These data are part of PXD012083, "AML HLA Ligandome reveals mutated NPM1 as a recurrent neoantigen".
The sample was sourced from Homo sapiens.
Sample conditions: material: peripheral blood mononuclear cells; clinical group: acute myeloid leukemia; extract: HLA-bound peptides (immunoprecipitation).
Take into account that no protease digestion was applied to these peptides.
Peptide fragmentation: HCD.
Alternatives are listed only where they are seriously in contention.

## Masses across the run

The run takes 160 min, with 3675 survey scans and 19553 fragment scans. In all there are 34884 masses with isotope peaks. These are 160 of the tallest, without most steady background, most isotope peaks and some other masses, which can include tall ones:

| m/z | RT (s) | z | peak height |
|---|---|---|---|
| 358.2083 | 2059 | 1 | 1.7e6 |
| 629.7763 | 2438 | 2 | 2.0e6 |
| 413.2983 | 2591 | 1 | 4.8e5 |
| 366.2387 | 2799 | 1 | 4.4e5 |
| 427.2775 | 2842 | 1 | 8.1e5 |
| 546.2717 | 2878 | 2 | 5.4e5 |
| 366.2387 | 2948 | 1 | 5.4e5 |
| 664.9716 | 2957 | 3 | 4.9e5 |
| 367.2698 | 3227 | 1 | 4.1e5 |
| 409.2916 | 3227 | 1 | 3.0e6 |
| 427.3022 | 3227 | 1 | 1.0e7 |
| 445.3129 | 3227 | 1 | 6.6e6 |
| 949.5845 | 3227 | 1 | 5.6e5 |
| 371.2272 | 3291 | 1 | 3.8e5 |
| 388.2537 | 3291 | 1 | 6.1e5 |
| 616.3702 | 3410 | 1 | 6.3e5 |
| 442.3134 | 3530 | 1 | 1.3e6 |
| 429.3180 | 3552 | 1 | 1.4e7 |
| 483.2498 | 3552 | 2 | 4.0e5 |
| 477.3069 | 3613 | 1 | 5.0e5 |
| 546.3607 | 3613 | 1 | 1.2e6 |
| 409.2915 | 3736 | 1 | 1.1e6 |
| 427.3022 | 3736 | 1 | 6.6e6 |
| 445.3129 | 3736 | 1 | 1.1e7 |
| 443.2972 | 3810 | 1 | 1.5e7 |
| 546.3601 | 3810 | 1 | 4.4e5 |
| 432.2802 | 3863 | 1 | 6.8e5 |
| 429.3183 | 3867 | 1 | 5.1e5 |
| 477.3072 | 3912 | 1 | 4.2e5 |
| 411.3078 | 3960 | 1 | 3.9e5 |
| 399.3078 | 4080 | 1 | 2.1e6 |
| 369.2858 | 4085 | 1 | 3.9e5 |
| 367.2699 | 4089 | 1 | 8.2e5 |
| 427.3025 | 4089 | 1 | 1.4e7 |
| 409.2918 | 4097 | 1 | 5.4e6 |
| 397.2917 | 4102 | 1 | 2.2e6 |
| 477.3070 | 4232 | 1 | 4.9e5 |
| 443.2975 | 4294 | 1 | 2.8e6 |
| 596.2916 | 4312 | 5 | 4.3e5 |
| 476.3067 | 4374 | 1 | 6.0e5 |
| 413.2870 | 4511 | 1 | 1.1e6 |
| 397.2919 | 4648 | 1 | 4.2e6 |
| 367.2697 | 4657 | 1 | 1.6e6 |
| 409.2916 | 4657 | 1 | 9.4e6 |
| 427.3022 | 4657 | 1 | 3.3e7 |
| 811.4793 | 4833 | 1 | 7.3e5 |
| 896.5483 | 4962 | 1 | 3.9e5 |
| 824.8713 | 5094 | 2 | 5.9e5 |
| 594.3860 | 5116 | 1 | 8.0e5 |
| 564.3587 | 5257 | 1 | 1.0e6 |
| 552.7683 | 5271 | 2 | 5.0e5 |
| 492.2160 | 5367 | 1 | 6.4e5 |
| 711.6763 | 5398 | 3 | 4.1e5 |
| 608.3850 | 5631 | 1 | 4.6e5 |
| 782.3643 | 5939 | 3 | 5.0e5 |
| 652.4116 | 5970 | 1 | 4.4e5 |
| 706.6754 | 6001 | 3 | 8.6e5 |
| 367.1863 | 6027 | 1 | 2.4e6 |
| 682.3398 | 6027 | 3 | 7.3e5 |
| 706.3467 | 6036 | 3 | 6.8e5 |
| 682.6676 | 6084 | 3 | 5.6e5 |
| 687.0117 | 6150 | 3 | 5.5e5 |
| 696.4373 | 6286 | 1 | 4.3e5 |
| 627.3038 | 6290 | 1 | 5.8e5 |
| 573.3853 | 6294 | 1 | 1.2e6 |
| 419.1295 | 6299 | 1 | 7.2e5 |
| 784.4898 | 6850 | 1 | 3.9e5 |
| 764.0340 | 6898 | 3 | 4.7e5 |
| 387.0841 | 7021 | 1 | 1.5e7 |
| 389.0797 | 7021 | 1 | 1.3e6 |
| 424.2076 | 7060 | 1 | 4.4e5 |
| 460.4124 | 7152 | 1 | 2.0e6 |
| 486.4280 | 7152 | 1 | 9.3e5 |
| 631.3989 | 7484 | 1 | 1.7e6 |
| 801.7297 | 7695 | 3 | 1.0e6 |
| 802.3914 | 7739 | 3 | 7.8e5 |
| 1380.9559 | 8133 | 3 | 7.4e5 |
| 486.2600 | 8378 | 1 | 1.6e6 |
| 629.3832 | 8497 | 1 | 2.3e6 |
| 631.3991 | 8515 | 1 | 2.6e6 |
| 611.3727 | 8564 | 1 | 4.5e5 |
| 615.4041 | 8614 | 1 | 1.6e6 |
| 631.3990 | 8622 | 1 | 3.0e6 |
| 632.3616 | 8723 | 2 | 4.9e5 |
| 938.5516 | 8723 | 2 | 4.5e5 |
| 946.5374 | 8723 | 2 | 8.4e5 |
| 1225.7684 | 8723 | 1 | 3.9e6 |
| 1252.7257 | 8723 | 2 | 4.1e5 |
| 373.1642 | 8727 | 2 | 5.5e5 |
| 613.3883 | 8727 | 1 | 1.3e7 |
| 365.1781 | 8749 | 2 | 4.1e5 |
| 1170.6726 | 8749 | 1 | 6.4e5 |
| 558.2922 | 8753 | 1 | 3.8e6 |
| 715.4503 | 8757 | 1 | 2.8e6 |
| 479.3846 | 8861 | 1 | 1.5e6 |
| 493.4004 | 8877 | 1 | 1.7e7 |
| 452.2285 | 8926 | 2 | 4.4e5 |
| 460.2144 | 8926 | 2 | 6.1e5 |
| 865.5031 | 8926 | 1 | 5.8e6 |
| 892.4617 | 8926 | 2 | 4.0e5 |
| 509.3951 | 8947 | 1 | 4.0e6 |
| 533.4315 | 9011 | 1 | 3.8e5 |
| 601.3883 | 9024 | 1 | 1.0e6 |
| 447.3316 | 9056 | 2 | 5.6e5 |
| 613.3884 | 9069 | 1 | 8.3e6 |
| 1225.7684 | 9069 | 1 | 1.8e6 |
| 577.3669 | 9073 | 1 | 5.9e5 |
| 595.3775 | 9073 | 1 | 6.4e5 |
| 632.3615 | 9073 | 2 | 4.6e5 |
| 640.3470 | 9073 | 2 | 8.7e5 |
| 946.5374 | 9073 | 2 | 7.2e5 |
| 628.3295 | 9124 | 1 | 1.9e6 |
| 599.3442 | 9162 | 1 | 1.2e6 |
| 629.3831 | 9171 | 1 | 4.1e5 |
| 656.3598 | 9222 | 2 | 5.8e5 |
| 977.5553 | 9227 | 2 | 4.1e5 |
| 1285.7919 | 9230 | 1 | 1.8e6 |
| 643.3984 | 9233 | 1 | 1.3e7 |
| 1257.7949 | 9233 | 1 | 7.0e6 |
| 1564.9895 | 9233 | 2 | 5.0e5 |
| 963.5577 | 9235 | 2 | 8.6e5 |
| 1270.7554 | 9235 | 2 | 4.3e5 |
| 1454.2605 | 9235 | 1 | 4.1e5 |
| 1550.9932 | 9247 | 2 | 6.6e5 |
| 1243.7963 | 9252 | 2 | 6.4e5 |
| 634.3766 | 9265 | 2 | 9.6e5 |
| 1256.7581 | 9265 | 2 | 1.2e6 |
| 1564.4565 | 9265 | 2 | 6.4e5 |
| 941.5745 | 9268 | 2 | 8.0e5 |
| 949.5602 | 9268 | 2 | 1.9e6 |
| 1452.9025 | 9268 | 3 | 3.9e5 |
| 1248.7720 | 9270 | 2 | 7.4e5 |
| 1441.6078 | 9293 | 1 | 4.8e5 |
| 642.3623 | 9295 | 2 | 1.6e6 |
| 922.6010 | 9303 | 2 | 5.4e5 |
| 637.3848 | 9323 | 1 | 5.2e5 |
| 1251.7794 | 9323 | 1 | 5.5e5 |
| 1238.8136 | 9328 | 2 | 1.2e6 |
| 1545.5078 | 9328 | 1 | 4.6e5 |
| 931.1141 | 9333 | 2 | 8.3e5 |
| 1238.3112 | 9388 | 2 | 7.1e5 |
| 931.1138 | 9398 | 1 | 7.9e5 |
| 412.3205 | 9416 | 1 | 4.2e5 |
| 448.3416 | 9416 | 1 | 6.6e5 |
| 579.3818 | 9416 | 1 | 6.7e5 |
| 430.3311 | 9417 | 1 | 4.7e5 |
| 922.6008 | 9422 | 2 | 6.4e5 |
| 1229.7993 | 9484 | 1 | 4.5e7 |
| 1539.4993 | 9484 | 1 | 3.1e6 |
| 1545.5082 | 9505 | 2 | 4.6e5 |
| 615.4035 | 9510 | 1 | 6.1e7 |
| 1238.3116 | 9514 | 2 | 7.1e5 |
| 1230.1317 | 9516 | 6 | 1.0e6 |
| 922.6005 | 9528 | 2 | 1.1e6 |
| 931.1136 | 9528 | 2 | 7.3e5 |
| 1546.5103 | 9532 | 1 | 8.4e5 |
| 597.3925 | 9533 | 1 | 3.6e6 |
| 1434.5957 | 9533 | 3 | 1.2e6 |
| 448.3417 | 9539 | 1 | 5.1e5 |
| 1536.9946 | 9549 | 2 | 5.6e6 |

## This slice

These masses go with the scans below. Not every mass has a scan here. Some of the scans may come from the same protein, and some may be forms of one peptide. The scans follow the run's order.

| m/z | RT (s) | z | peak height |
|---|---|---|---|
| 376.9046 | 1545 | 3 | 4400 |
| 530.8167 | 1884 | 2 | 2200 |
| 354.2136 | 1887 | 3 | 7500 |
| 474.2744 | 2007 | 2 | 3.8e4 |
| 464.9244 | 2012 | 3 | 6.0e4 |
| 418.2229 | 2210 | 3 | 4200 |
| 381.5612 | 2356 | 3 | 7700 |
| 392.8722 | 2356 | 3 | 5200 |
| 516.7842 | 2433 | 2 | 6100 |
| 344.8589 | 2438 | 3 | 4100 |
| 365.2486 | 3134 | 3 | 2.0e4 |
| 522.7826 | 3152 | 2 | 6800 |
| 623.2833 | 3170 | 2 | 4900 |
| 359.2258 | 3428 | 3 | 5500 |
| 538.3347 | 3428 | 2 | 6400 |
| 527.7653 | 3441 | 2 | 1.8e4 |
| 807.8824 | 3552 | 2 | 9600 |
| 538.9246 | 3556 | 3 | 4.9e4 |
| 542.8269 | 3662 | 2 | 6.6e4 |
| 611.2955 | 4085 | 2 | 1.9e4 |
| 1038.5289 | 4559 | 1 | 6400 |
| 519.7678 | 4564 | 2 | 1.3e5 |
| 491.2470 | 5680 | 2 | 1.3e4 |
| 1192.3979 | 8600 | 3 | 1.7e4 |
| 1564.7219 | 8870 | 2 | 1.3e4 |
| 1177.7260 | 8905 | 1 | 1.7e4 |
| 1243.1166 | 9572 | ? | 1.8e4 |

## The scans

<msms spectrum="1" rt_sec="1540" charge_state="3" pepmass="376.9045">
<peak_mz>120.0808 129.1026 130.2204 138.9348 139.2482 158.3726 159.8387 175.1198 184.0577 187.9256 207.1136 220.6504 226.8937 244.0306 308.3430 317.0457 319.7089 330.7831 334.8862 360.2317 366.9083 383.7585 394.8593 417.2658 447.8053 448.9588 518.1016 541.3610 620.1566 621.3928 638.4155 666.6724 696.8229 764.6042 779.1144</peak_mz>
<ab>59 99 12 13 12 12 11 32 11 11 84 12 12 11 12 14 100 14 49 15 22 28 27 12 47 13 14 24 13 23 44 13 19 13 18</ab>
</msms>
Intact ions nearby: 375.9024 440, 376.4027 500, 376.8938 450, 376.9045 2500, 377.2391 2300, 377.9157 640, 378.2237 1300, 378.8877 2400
ID: SFKKPPLRR, 99%
Protein: Cyclin-dependent kinase 17 (CDK17, Q00537)
Ion assignments:
319.71: y5 2+
207.11: a2
120.08: immonium F
447.81: y7 2+
638.42: y5
175.12: y1
383.76: y6 2+
541.36: y4
621.39: y5-NH3

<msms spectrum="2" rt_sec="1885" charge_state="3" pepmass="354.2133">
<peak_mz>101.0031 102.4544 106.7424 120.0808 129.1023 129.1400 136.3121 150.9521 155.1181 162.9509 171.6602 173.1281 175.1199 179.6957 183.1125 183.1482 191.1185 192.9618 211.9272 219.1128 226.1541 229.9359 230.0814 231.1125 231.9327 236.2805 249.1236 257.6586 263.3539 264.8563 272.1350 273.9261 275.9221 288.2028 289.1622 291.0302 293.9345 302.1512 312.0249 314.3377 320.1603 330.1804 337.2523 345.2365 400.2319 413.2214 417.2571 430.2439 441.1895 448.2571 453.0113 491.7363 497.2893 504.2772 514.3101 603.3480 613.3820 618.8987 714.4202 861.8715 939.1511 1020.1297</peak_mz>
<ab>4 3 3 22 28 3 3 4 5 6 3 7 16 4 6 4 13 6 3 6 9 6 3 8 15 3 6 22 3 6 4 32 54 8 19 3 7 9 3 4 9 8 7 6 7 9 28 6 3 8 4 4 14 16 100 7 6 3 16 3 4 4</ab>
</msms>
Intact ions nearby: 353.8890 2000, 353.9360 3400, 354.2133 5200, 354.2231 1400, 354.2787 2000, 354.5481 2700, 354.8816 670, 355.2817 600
ID: KAFTVPKNR, 99%
Protein: Transcriptional activator Myb (MYB, P10242)
Ion assignments:
514.31: y4
417.26: y3
257.66: y4 2+
120.08: immonium F
289.16: y2
714.42: y6
175.12: y1
497.29: y4-NH3
191.12: int(AF-CO)
302.15: int(AFT-H2O)
320.16: int(AFT)
226.15: int(PK)
231.11: int(FT-H2O)
330.18: b3-NH3
448.26: b4
400.23: y3-NH3
430.24: b4-H2O
249.12: int(FT)
613.38: y5
183.11: b2-NH3
219.11: int(AF)
272.14: y2-NH3

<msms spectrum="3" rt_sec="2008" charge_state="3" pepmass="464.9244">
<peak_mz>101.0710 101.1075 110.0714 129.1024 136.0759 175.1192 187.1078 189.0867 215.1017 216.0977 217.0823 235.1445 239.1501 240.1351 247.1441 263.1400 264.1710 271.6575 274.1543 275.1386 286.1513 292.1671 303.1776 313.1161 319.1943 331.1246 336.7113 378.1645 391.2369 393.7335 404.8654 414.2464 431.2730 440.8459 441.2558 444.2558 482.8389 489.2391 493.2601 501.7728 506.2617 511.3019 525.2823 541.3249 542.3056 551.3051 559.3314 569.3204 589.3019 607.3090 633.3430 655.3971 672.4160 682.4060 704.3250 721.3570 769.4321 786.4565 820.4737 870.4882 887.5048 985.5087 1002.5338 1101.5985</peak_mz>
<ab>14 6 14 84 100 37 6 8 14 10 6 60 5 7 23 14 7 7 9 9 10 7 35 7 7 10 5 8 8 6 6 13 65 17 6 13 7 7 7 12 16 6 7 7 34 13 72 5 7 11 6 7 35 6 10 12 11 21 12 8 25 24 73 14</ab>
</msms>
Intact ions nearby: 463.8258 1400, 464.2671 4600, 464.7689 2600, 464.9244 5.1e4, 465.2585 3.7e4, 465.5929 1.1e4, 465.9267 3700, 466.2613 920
ID: KYVDTNLQKQR, 99%
Protein: Mortality factor 4-like protein 1 (MORF4L1, Q9UBU8)
Ion assignments:
136.08: immonium Y
1002.53: y8
559.33: y4
431.27: y3
235.14: int(YV-CO)
175.12: y1
672.42: y5
303.18: y2
542.31: y4-NH3
887.50: y7
985.51: y8-NH3
786.46: y6
506.26: b4
1101.60: y9
101.07: immonium Q
215.10: int(VD)
263.14: int(YV)
414.25: y3-NH3
551.31: y9 2+
444.26: y7 2+
721.36: b6
501.77: y8 2+
769.43: y6-NH3
607.31: b5
286.15: y2-NH3
331.12: int(DTN)
704.33: b6-NH3
216.10: int(TN)
274.15: b2-H2O
275.14: b2-NH3
378.16: int(YVD)
391.24: b3
189.09: int(DT-CO)
870.49: y7-NH3
589.30: b5-H2O
264.17: a2
271.66: y4-NH3 2+
489.24: b4-NH3
292.17: b2
313.12: int(DTN-H2O)
541.32: y4-H2O
493.26: y8-NH3 2+
217.08: int(DT)
187.11: int(VD-CO)
101.11: a1
393.73: y6 2+
336.71: y5 2+

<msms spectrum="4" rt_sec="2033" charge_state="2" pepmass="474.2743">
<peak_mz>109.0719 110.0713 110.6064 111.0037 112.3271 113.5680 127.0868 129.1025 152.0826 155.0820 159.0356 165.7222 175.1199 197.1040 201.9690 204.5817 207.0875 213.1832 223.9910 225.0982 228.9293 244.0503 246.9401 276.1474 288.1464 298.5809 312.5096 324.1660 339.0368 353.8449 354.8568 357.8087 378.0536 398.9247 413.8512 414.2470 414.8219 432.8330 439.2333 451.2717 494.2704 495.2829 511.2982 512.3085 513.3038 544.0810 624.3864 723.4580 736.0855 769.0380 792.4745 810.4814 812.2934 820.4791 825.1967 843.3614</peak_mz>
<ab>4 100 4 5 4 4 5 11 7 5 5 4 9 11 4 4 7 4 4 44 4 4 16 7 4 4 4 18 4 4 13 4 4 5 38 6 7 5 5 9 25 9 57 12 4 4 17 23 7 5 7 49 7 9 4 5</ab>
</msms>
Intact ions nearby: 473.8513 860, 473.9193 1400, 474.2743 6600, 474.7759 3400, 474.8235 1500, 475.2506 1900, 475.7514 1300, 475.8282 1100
ID: HSVIPPAAR, 99%
Protein: Tyrosine-protein kinase BAZ1B (BAZ1B, Q9UIG0)
Ion assignments:
110.07: immonium H
511.30: y5
810.48: y8
225.10: b2
494.27: y5-NH3
723.46: y7
324.17: b3
624.39: y6
197.10: a2
175.12: y1
792.47: y8-H2O
207.09: b2-H2O
414.25: y4

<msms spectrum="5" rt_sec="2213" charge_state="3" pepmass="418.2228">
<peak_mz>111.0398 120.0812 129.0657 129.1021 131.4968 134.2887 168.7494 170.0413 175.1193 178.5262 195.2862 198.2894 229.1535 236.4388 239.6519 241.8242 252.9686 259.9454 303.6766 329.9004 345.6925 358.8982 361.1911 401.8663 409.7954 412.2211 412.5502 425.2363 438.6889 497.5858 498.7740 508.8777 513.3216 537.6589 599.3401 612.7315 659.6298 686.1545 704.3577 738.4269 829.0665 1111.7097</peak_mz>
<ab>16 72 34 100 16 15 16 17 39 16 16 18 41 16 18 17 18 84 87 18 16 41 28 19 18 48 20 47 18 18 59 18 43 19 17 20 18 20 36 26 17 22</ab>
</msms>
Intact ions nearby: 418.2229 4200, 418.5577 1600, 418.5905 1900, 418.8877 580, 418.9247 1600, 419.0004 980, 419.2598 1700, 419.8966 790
ID: QQFKDFQRR, 99%
Protein: Spliceosome RNA helicase DDX39B (DDX39B, Q13838) (or a close relative)
Ion assignments:
303.68: y4 2+
120.08: immonium F
498.77: y7 2+
412.22: prec-H2O 3+
425.24: y6 2+
175.12: y1
704.36: y5-NH3
361.19: y5 2+
412.55: prec-NH3 3+

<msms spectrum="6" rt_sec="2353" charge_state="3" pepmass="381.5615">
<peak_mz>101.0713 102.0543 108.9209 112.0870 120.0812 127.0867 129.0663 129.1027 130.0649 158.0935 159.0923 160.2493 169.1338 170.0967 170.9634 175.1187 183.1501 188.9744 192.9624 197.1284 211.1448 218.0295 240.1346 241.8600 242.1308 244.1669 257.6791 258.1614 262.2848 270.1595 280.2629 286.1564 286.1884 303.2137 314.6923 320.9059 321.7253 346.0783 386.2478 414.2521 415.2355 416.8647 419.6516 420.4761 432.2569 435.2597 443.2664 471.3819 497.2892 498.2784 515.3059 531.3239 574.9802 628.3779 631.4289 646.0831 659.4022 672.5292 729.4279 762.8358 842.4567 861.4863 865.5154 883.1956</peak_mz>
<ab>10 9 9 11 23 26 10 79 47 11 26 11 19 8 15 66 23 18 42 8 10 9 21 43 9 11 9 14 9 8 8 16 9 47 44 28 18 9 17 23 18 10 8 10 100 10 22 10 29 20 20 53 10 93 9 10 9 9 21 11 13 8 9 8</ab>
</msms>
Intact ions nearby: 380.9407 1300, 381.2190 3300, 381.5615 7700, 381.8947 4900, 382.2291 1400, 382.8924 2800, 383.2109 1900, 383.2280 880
ID: KVWTPVEKR, 99%
Protein: Protein FAM53B (FAM53B, Q14153)
Ion assignments:
432.26: y3
628.38: y5
175.12: y1
531.32: y4
303.21: y2
314.69: y5 2+
497.29: b4-H2O
159.09: immonium W
414.25: b3
729.43: y6
169.13: int(PV-CO)
286.16: int(VW)
258.16: int(VW-CO)
158.09: y1-NH3
112.09: immonium R-NH3
211.14: b2-NH3
286.19: y2-NH3
102.05: immonium E
197.13: int(PV)

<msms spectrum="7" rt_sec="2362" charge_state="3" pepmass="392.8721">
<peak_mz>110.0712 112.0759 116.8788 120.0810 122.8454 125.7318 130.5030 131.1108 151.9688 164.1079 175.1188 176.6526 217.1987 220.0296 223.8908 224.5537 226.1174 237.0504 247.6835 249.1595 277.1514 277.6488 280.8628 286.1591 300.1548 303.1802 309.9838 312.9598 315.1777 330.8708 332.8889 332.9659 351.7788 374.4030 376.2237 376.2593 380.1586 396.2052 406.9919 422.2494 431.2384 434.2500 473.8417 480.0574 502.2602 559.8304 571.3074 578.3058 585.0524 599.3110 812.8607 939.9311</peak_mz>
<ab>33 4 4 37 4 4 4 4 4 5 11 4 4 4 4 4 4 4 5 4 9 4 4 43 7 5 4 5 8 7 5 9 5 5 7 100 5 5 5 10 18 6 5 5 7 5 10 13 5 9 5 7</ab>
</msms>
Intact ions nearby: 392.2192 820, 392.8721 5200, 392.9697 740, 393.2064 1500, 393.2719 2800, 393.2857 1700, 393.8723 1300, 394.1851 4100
ID: GTRFHFQQR, 99%
Protein: Methylcytosine dioxygenase TET2 (TET2, Q6N021)
Ion assignments:
120.08: immonium F
110.07: immonium H
431.24: y3
578.31: y4
175.12: y1
571.31: a5
599.31: b5
315.18: b3
300.15: b5 2+
303.18: y2

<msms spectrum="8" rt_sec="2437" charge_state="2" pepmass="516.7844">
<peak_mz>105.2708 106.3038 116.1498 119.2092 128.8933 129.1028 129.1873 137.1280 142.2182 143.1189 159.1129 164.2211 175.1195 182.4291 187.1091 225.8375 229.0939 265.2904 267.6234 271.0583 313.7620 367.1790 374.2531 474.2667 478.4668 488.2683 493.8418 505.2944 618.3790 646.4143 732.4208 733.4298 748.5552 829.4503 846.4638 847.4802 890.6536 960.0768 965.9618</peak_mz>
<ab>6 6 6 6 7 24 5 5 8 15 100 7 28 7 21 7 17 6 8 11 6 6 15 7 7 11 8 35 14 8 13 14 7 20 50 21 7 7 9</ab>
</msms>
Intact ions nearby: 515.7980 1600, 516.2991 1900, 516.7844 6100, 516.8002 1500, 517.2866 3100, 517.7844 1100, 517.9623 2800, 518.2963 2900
ID: SVNNLMAKR, 99%
Protein: Mediator of RNA polymerase II transcription subunit 24 (MED24, O75448)
Ion assignments:
159.11: a2
846.46: y7
505.29: y4
175.12: y1
187.11: b2
229.09: int(NN)
374.25: y3
618.38: y5
732.42: y6
488.27: y4-NH3

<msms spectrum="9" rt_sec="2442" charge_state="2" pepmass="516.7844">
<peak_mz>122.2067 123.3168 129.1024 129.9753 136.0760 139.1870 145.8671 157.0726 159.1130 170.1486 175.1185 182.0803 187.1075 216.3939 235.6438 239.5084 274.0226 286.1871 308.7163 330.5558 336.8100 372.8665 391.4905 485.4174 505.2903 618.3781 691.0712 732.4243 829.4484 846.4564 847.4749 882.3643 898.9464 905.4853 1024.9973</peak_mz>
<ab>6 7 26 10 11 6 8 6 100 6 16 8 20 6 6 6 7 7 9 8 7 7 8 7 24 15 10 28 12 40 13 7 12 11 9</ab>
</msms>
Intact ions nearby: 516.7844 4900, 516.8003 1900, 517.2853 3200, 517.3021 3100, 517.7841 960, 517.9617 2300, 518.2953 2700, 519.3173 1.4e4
The same precursor as scan 8 and at about the same time. The peaks in common include that scan's b2, y1, y4, y5, y6 and y7.
ID: SVNNLMAKR, 99%
Protein: Mediator of RNA polymerase II transcription subunit 24 (MED24, O75448)
Ion assignments:
159.11: a2
846.46: y7
732.42: y6
505.29: y4
187.11: b2
175.12: y1
618.38: y5
286.19: y2-NH3

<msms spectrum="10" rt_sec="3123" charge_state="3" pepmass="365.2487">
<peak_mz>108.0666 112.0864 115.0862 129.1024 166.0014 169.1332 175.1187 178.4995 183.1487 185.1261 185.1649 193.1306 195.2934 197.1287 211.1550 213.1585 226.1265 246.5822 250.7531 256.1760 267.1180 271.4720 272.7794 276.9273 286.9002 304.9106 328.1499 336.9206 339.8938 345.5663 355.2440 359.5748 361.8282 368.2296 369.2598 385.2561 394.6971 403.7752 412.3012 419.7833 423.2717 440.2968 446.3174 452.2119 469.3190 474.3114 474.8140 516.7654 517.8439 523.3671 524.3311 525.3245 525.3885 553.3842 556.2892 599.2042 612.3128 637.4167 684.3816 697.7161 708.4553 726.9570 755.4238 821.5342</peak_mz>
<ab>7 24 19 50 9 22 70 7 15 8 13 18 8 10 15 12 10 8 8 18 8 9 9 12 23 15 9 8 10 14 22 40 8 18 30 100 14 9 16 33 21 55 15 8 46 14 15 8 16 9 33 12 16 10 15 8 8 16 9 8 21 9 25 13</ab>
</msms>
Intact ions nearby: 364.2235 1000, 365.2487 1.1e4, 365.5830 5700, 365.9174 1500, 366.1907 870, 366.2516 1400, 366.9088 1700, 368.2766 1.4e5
ID: RVIAIRPIR, 99%
Protein: Lon protease homolog 2, peroxisomal (LONP2, Q86WA8)
Ion assignments:
385.26: y3
175.12: y1
440.30: b4
469.32: y8 2+
359.57: prec-NH3 3+
524.33: y4-NH3
419.78: y7 2+
369.26: b3
112.09: immonium R-NH3
355.24: b6 2+
708.46: y6-NH3
423.27: b4-NH3
193.13: y3 2+
256.18: b2
368.23: y3-NH3
412.30: a4
637.42: y5-NH3
525.39: a5
821.53: y7-NH3
185.16: int(VI-CO)
213.16: int(VI)
553.38: b5
403.78: b7 2+
185.13: int(IA)

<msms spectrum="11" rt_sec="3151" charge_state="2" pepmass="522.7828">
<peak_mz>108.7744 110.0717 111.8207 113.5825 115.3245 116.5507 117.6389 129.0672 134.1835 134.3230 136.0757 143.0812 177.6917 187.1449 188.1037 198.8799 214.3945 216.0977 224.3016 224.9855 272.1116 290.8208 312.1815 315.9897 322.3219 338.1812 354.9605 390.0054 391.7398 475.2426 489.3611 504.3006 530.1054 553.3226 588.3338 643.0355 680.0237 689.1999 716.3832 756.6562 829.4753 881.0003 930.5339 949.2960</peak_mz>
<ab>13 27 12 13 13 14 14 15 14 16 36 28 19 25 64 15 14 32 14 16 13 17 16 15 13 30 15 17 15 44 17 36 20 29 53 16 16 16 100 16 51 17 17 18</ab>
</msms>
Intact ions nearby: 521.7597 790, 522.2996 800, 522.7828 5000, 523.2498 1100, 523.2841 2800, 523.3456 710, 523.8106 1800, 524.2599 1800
ID: NTLQLHRY, 99%
Protein: Large ribosomal subunit protein eL15 (RPL15, P61313)
Ion assignments:
716.38: y5
188.10: a2
588.33: y4
829.48: y6
475.24: y3
136.08: immonium Y
216.10: b2
338.18: y2
110.07: immonium H
930.53: y7

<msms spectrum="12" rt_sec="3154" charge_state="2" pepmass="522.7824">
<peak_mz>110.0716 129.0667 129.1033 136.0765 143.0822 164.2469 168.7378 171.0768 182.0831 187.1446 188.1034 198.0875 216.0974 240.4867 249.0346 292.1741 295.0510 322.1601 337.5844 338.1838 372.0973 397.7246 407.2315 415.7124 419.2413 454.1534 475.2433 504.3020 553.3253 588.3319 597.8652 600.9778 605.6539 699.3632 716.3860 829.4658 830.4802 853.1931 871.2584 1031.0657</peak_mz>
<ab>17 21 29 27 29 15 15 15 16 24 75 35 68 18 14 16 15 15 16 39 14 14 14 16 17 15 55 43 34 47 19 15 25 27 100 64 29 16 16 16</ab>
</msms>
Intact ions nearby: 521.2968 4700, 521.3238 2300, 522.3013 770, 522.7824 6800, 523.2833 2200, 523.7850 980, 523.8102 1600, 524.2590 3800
Same precursor as scan 11 and at about the same time. The peaks in common include scan 11's b2, y2, y3, y4, y5 and y6.
ID: NTLQLHRY, 99%
Protein: Large ribosomal subunit protein eL15 (RPL15, P61313)
Ion assignments:
716.39: y5
188.10: a2
216.10: b2
829.47: y6
475.24: y3
588.33: y4
338.18: y2
198.09: b2-H2O
136.08: immonium Y
699.36: y5-NH3
110.07: immonium H
182.08: y1

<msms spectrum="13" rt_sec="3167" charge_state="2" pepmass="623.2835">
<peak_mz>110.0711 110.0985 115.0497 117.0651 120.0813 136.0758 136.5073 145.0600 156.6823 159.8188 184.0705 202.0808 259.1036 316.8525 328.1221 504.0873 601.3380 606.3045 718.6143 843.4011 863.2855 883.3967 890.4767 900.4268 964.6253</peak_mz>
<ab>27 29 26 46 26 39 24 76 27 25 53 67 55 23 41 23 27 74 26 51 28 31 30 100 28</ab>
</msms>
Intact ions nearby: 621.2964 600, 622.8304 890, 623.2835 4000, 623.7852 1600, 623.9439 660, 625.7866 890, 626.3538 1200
ID: unassigned

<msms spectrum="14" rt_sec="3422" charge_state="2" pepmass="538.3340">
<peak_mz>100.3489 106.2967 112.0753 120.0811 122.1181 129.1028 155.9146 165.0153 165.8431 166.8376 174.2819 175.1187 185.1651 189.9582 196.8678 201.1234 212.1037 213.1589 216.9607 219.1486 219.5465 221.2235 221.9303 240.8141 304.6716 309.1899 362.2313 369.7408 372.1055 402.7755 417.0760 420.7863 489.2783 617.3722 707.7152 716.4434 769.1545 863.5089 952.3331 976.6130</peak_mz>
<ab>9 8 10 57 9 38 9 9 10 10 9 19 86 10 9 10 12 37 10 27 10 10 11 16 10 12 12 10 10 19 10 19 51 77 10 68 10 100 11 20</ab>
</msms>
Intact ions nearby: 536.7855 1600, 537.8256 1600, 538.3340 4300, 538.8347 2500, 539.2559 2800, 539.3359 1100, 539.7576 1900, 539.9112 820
ID: VIFVKSVQR, 99%
Protein: Spliceosome RNA helicase DDX39B (DDX39B, Q13838)
Ion assignments:
863.51: y7
185.17: a2
617.37: y5
716.44: y6
120.08: immonium F
489.28: y4
213.16: b2
175.12: y1
309.19: y5 2+

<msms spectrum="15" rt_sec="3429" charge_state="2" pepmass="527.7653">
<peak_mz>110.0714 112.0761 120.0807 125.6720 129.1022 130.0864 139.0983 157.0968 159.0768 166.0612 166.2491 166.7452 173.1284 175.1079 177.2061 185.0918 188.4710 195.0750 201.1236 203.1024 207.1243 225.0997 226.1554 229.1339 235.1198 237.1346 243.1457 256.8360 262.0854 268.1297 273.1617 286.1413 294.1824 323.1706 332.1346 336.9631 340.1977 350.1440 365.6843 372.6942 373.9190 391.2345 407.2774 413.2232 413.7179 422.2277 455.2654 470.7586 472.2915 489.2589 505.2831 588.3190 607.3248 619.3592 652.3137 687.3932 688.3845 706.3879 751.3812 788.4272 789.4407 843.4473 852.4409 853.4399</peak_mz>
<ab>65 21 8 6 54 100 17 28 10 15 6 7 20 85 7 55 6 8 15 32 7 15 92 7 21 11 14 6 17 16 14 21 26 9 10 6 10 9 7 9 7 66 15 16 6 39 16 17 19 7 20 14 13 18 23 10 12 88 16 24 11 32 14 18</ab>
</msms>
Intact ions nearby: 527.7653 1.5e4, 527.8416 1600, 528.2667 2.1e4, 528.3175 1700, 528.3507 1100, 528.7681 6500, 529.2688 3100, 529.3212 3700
ID: TTTVM(+15.99)NPKF, 99%
Protein: Integrin beta-2 (ITGB2, P05107)
Ion assignments:
175.11: a2
391.23: y3
185.09: b2-H2O
203.10: b2
294.18: y2
788.43: y7-CH4SO
652.31: y5
286.14: b3-H2O
505.28: y4
751.38: y6
588.32: y5-CH4SO
852.44: y7
340.20: int(NPK)
120.08: immonium F

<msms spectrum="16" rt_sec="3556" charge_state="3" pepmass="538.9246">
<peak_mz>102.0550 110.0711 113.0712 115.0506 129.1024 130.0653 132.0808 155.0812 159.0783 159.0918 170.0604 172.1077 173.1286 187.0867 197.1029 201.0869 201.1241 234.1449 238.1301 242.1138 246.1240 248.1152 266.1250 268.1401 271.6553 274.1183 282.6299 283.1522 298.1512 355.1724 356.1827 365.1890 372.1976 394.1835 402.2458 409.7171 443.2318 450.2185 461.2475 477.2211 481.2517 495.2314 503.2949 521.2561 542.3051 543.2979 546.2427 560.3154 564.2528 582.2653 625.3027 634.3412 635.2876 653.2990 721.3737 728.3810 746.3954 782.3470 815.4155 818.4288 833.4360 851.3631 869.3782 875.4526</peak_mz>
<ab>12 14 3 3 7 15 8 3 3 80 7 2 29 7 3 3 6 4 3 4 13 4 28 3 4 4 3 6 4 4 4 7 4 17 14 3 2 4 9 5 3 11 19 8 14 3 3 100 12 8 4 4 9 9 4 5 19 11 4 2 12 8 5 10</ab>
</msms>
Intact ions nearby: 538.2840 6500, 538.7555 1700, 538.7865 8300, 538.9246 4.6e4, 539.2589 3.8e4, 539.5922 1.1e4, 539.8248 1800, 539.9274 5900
ID: AGHQTSAESWGTGRAV, 99%
Protein: Large ribosomal subunit protein uL4 (RPL4, P36578)
Ion assignments:
560.32: y6
159.09: immonium W
266.13: b3
746.40: y7
503.29: y5
394.18: b4
402.25: y4
110.07: immonium H
542.31: y6-H2O
246.12: int(SW-CO)
564.25: b6-H2O
102.06: immonium E
833.44: y8
782.35: b8
495.23: b5
635.29: b7-H2O
653.30: b7
582.27: b6
851.36: b9-H2O
365.19: y7-NH3 2+
477.22: b5-H2O
869.38: b9
728.38: y7-H2O
372.20: int(GTGR)
815.42: y8-H2O
274.12: int(SW)
625.30: a7
271.66: y6-H2O 2+
201.09: int(AE)
282.63: b6-H2O 2+
238.13: a3
159.08: int(SA)
Probable co-eluting peptide: SLGPSLATDKS (2+, m/z 538.28): b2 201.12, y2 234.14, y4 450.22, y5 521.26, y6 634.34, y7 721.37, y8 818.43, y9 875.45

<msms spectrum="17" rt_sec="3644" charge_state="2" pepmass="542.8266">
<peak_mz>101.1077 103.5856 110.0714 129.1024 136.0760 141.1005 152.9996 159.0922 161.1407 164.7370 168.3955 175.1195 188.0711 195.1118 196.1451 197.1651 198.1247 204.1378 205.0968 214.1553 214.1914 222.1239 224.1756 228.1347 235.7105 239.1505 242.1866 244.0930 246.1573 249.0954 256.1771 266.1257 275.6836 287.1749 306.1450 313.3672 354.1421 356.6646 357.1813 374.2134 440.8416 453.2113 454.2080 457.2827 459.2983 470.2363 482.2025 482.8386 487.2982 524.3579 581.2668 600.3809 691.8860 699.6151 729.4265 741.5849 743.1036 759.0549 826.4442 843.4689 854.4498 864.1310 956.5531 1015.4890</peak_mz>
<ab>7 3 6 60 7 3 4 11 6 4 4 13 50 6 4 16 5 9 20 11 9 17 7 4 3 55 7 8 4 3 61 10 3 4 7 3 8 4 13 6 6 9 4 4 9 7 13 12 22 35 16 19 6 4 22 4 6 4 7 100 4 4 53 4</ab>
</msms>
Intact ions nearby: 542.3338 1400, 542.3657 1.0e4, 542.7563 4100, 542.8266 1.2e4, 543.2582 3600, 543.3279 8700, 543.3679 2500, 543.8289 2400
ID: KLNEILQAR, 99%
Protein: Eukaryotic translation initiation factor 3 subunit C-like protein (EIF3CL, B5ME19) (or a close relative)
Ion assignments:
843.47: y7
956.55: y8
487.30: y4
729.43: y6
600.38: y5
175.12: y1
214.19: a2
242.19: b2
826.44: y7-NH3
224.18: b2-H2O
101.11: a1
374.21: y3
246.16: y2

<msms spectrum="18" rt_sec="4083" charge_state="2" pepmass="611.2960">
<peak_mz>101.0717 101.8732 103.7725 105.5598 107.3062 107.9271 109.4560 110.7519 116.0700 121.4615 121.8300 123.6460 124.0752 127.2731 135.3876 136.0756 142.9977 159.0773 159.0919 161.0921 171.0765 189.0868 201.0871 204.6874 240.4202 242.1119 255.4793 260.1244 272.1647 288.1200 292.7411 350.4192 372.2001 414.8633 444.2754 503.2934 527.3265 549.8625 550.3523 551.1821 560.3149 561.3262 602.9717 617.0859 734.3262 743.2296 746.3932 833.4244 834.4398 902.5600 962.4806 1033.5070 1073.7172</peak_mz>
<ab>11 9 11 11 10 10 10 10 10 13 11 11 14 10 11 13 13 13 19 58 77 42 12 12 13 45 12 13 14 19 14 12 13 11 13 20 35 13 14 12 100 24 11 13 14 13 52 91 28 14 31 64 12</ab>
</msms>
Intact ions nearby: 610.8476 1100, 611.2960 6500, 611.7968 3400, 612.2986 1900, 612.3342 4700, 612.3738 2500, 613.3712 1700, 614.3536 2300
Relative to scan 16, this peptide measures about 393.17 Da lighter. Recurring here: that scan's y5, y6, y7 and y8. Shifted by that mass: scan 16's b6 to 189.09 (b2 here), b7 to 260.12 (b3 here).
ID: TSAESWGTGRAV, 99%
Protein: Large ribosomal subunit protein uL4 (RPL4, P36578)
Ion assignments:
560.31: y6
833.42: y8
171.08: b2-H2O
1033.51: y10
161.09: a2
746.39: y7
242.11: b3-H2O
189.09: b2
503.29: y5
159.09: immonium W
288.12: int(SAE)
159.08: int(SA)
372.20: int(GTGR)
260.12: b3
201.09: int(AE)

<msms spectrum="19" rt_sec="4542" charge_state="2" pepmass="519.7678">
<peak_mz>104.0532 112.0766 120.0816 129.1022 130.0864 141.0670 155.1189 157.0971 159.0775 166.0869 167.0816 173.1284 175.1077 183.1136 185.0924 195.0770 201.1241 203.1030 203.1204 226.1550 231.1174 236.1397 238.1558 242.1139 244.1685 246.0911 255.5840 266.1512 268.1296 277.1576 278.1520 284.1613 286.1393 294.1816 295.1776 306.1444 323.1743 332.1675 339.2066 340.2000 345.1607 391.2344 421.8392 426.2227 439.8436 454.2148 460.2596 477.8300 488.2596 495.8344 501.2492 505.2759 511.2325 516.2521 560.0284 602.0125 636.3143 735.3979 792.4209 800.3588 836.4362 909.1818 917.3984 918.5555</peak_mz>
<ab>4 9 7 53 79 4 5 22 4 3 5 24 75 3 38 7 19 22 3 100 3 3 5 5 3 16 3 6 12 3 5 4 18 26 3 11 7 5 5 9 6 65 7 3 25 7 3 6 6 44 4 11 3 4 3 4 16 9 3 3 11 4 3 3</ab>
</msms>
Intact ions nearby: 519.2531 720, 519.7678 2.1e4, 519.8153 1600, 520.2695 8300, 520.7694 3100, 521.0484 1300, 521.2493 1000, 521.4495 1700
Compared with scan 15, the neutral mass is about 16.00 Da lighter. Shared peaks include scan 15's b2, y2, y3 and y4. Moved by the same mass: that scan's y5 to 636.31, y7 to 836.44.
ID: TTTVMNPKF, 99%
Protein: Integrin beta-2 (ITGB2, P05107)
Ion assignments:
175.11: a2
391.23: y3
185.09: b2-H2O
294.18: y2
203.10: b2
286.14: b3-H2O
636.31: y5
836.44: y7
505.28: y4
340.20: int(NPK)
120.08: immonium F
345.16: int(VMN)
516.25: b5-H2O
104.05: immonium M
277.16: y2-NH3
166.09: y1

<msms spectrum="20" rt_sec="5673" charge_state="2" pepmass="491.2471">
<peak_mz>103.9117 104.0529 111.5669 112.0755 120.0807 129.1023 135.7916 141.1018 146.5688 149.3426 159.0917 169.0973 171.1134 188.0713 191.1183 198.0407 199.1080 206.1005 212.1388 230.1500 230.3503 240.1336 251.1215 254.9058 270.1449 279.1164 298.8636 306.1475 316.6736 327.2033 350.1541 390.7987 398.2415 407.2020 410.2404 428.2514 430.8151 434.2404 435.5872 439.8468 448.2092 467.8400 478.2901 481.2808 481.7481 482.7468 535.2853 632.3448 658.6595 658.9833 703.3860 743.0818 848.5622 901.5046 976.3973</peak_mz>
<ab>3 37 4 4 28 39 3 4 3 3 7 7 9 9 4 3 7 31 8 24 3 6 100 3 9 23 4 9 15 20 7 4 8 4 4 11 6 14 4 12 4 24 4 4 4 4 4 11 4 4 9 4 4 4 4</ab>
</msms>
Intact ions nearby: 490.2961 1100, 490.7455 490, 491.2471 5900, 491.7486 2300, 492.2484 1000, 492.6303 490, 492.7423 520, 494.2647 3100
ID: MFAPTKTW, 99%
Protein: Large ribosomal subunit protein uL4 (RPL4, P36578)
Ion assignments:
251.12: a2
104.05: immonium M
120.08: immonium F
230.15: int(TK)
279.12: b2
327.20: int(PTK)
316.67: y5 2+
434.24: y3
632.34: y5
428.25: int(PTKT)
306.15: y2
270.14: int(APT)
171.11: int(PT-CO)
703.39: y6
212.14: int(TK-H2O)
398.24: int(APTK)
350.15: b3
199.11: int(PT)
169.10: int(AP)
159.09: immonium W
141.10: int(AP-CO)
535.29: y4

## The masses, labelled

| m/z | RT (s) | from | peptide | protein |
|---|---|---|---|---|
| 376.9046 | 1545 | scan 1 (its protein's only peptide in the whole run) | SFKKPPLRR | CDK17 (rests on one peptide) |
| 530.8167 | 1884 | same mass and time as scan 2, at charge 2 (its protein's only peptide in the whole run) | KAFTVPKNR | MYB (rests on one peptide) |
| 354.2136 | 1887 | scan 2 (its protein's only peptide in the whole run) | KAFTVPKNR | MYB (rests on one peptide) |
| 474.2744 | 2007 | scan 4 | HSVIPPAAR | BAZ1B |
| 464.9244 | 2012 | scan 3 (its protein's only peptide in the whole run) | KYVDTNLQKQR | MORF4L1 (rests on one peptide) |
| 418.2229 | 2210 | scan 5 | QQFKDFQRR | DDX39B (or a close relative) |
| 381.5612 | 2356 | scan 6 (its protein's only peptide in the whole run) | KVWTPVEKR | FAM53B (rests on one peptide) |
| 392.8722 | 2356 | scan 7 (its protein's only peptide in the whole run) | GTRFHFQQR | TET2 (rests on one peptide) |
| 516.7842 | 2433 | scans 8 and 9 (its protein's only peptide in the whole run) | SVNNLMAKR | MED24 (rests on one peptide) |
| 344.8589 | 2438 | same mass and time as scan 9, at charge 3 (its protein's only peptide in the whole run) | SVNNLMAKR | MED24 (rests on one peptide) |
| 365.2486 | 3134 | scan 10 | RVIAIRPIR | LONP2 |
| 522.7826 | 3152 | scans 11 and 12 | NTLQLHRY | RPL15 |
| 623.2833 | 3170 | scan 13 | no label | - |
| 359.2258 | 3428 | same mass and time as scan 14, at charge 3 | VIFVKSVQR | DDX39B |
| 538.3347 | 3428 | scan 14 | VIFVKSVQR | DDX39B |
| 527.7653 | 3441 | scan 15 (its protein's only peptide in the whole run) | TTTVM(+15.99)NPKF | ITGB2 (rests on one peptide) |
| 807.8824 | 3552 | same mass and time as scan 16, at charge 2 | AGHQTSAESWGTGRAV | RPL4 |
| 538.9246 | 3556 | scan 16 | AGHQTSAESWGTGRAV | RPL4 |
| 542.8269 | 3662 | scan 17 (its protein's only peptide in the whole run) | KLNEILQAR | EIF3CL (or a close relative) (rests on one peptide) |
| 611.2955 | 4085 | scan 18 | TSAESWGTGRAV | RPL4 |
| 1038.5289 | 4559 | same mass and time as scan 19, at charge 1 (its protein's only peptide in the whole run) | TTTVMNPKF | ITGB2 (rests on one peptide) |
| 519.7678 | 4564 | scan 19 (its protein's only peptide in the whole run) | TTTVMNPKF | ITGB2 (rests on one peptide) |
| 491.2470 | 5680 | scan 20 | MFAPTKTW | RPL4 |
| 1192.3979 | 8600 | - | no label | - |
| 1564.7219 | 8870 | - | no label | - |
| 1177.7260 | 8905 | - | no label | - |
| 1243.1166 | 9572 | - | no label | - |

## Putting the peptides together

- Scans 5 and 14: 2 peptides of Spliceosome RNA helicase DDX39B (DDX39B, Q13838). These scans cover residues 291-299 and 331-339 of its 428 residues. 1 of the peptides could also come from a close relative.
- Scans 16, 18 and 20: 3 peptides of Large ribosomal subunit protein uL4 (RPL4, P36578). These scans cover residues 58-73 and 101-108 of its 427 residues.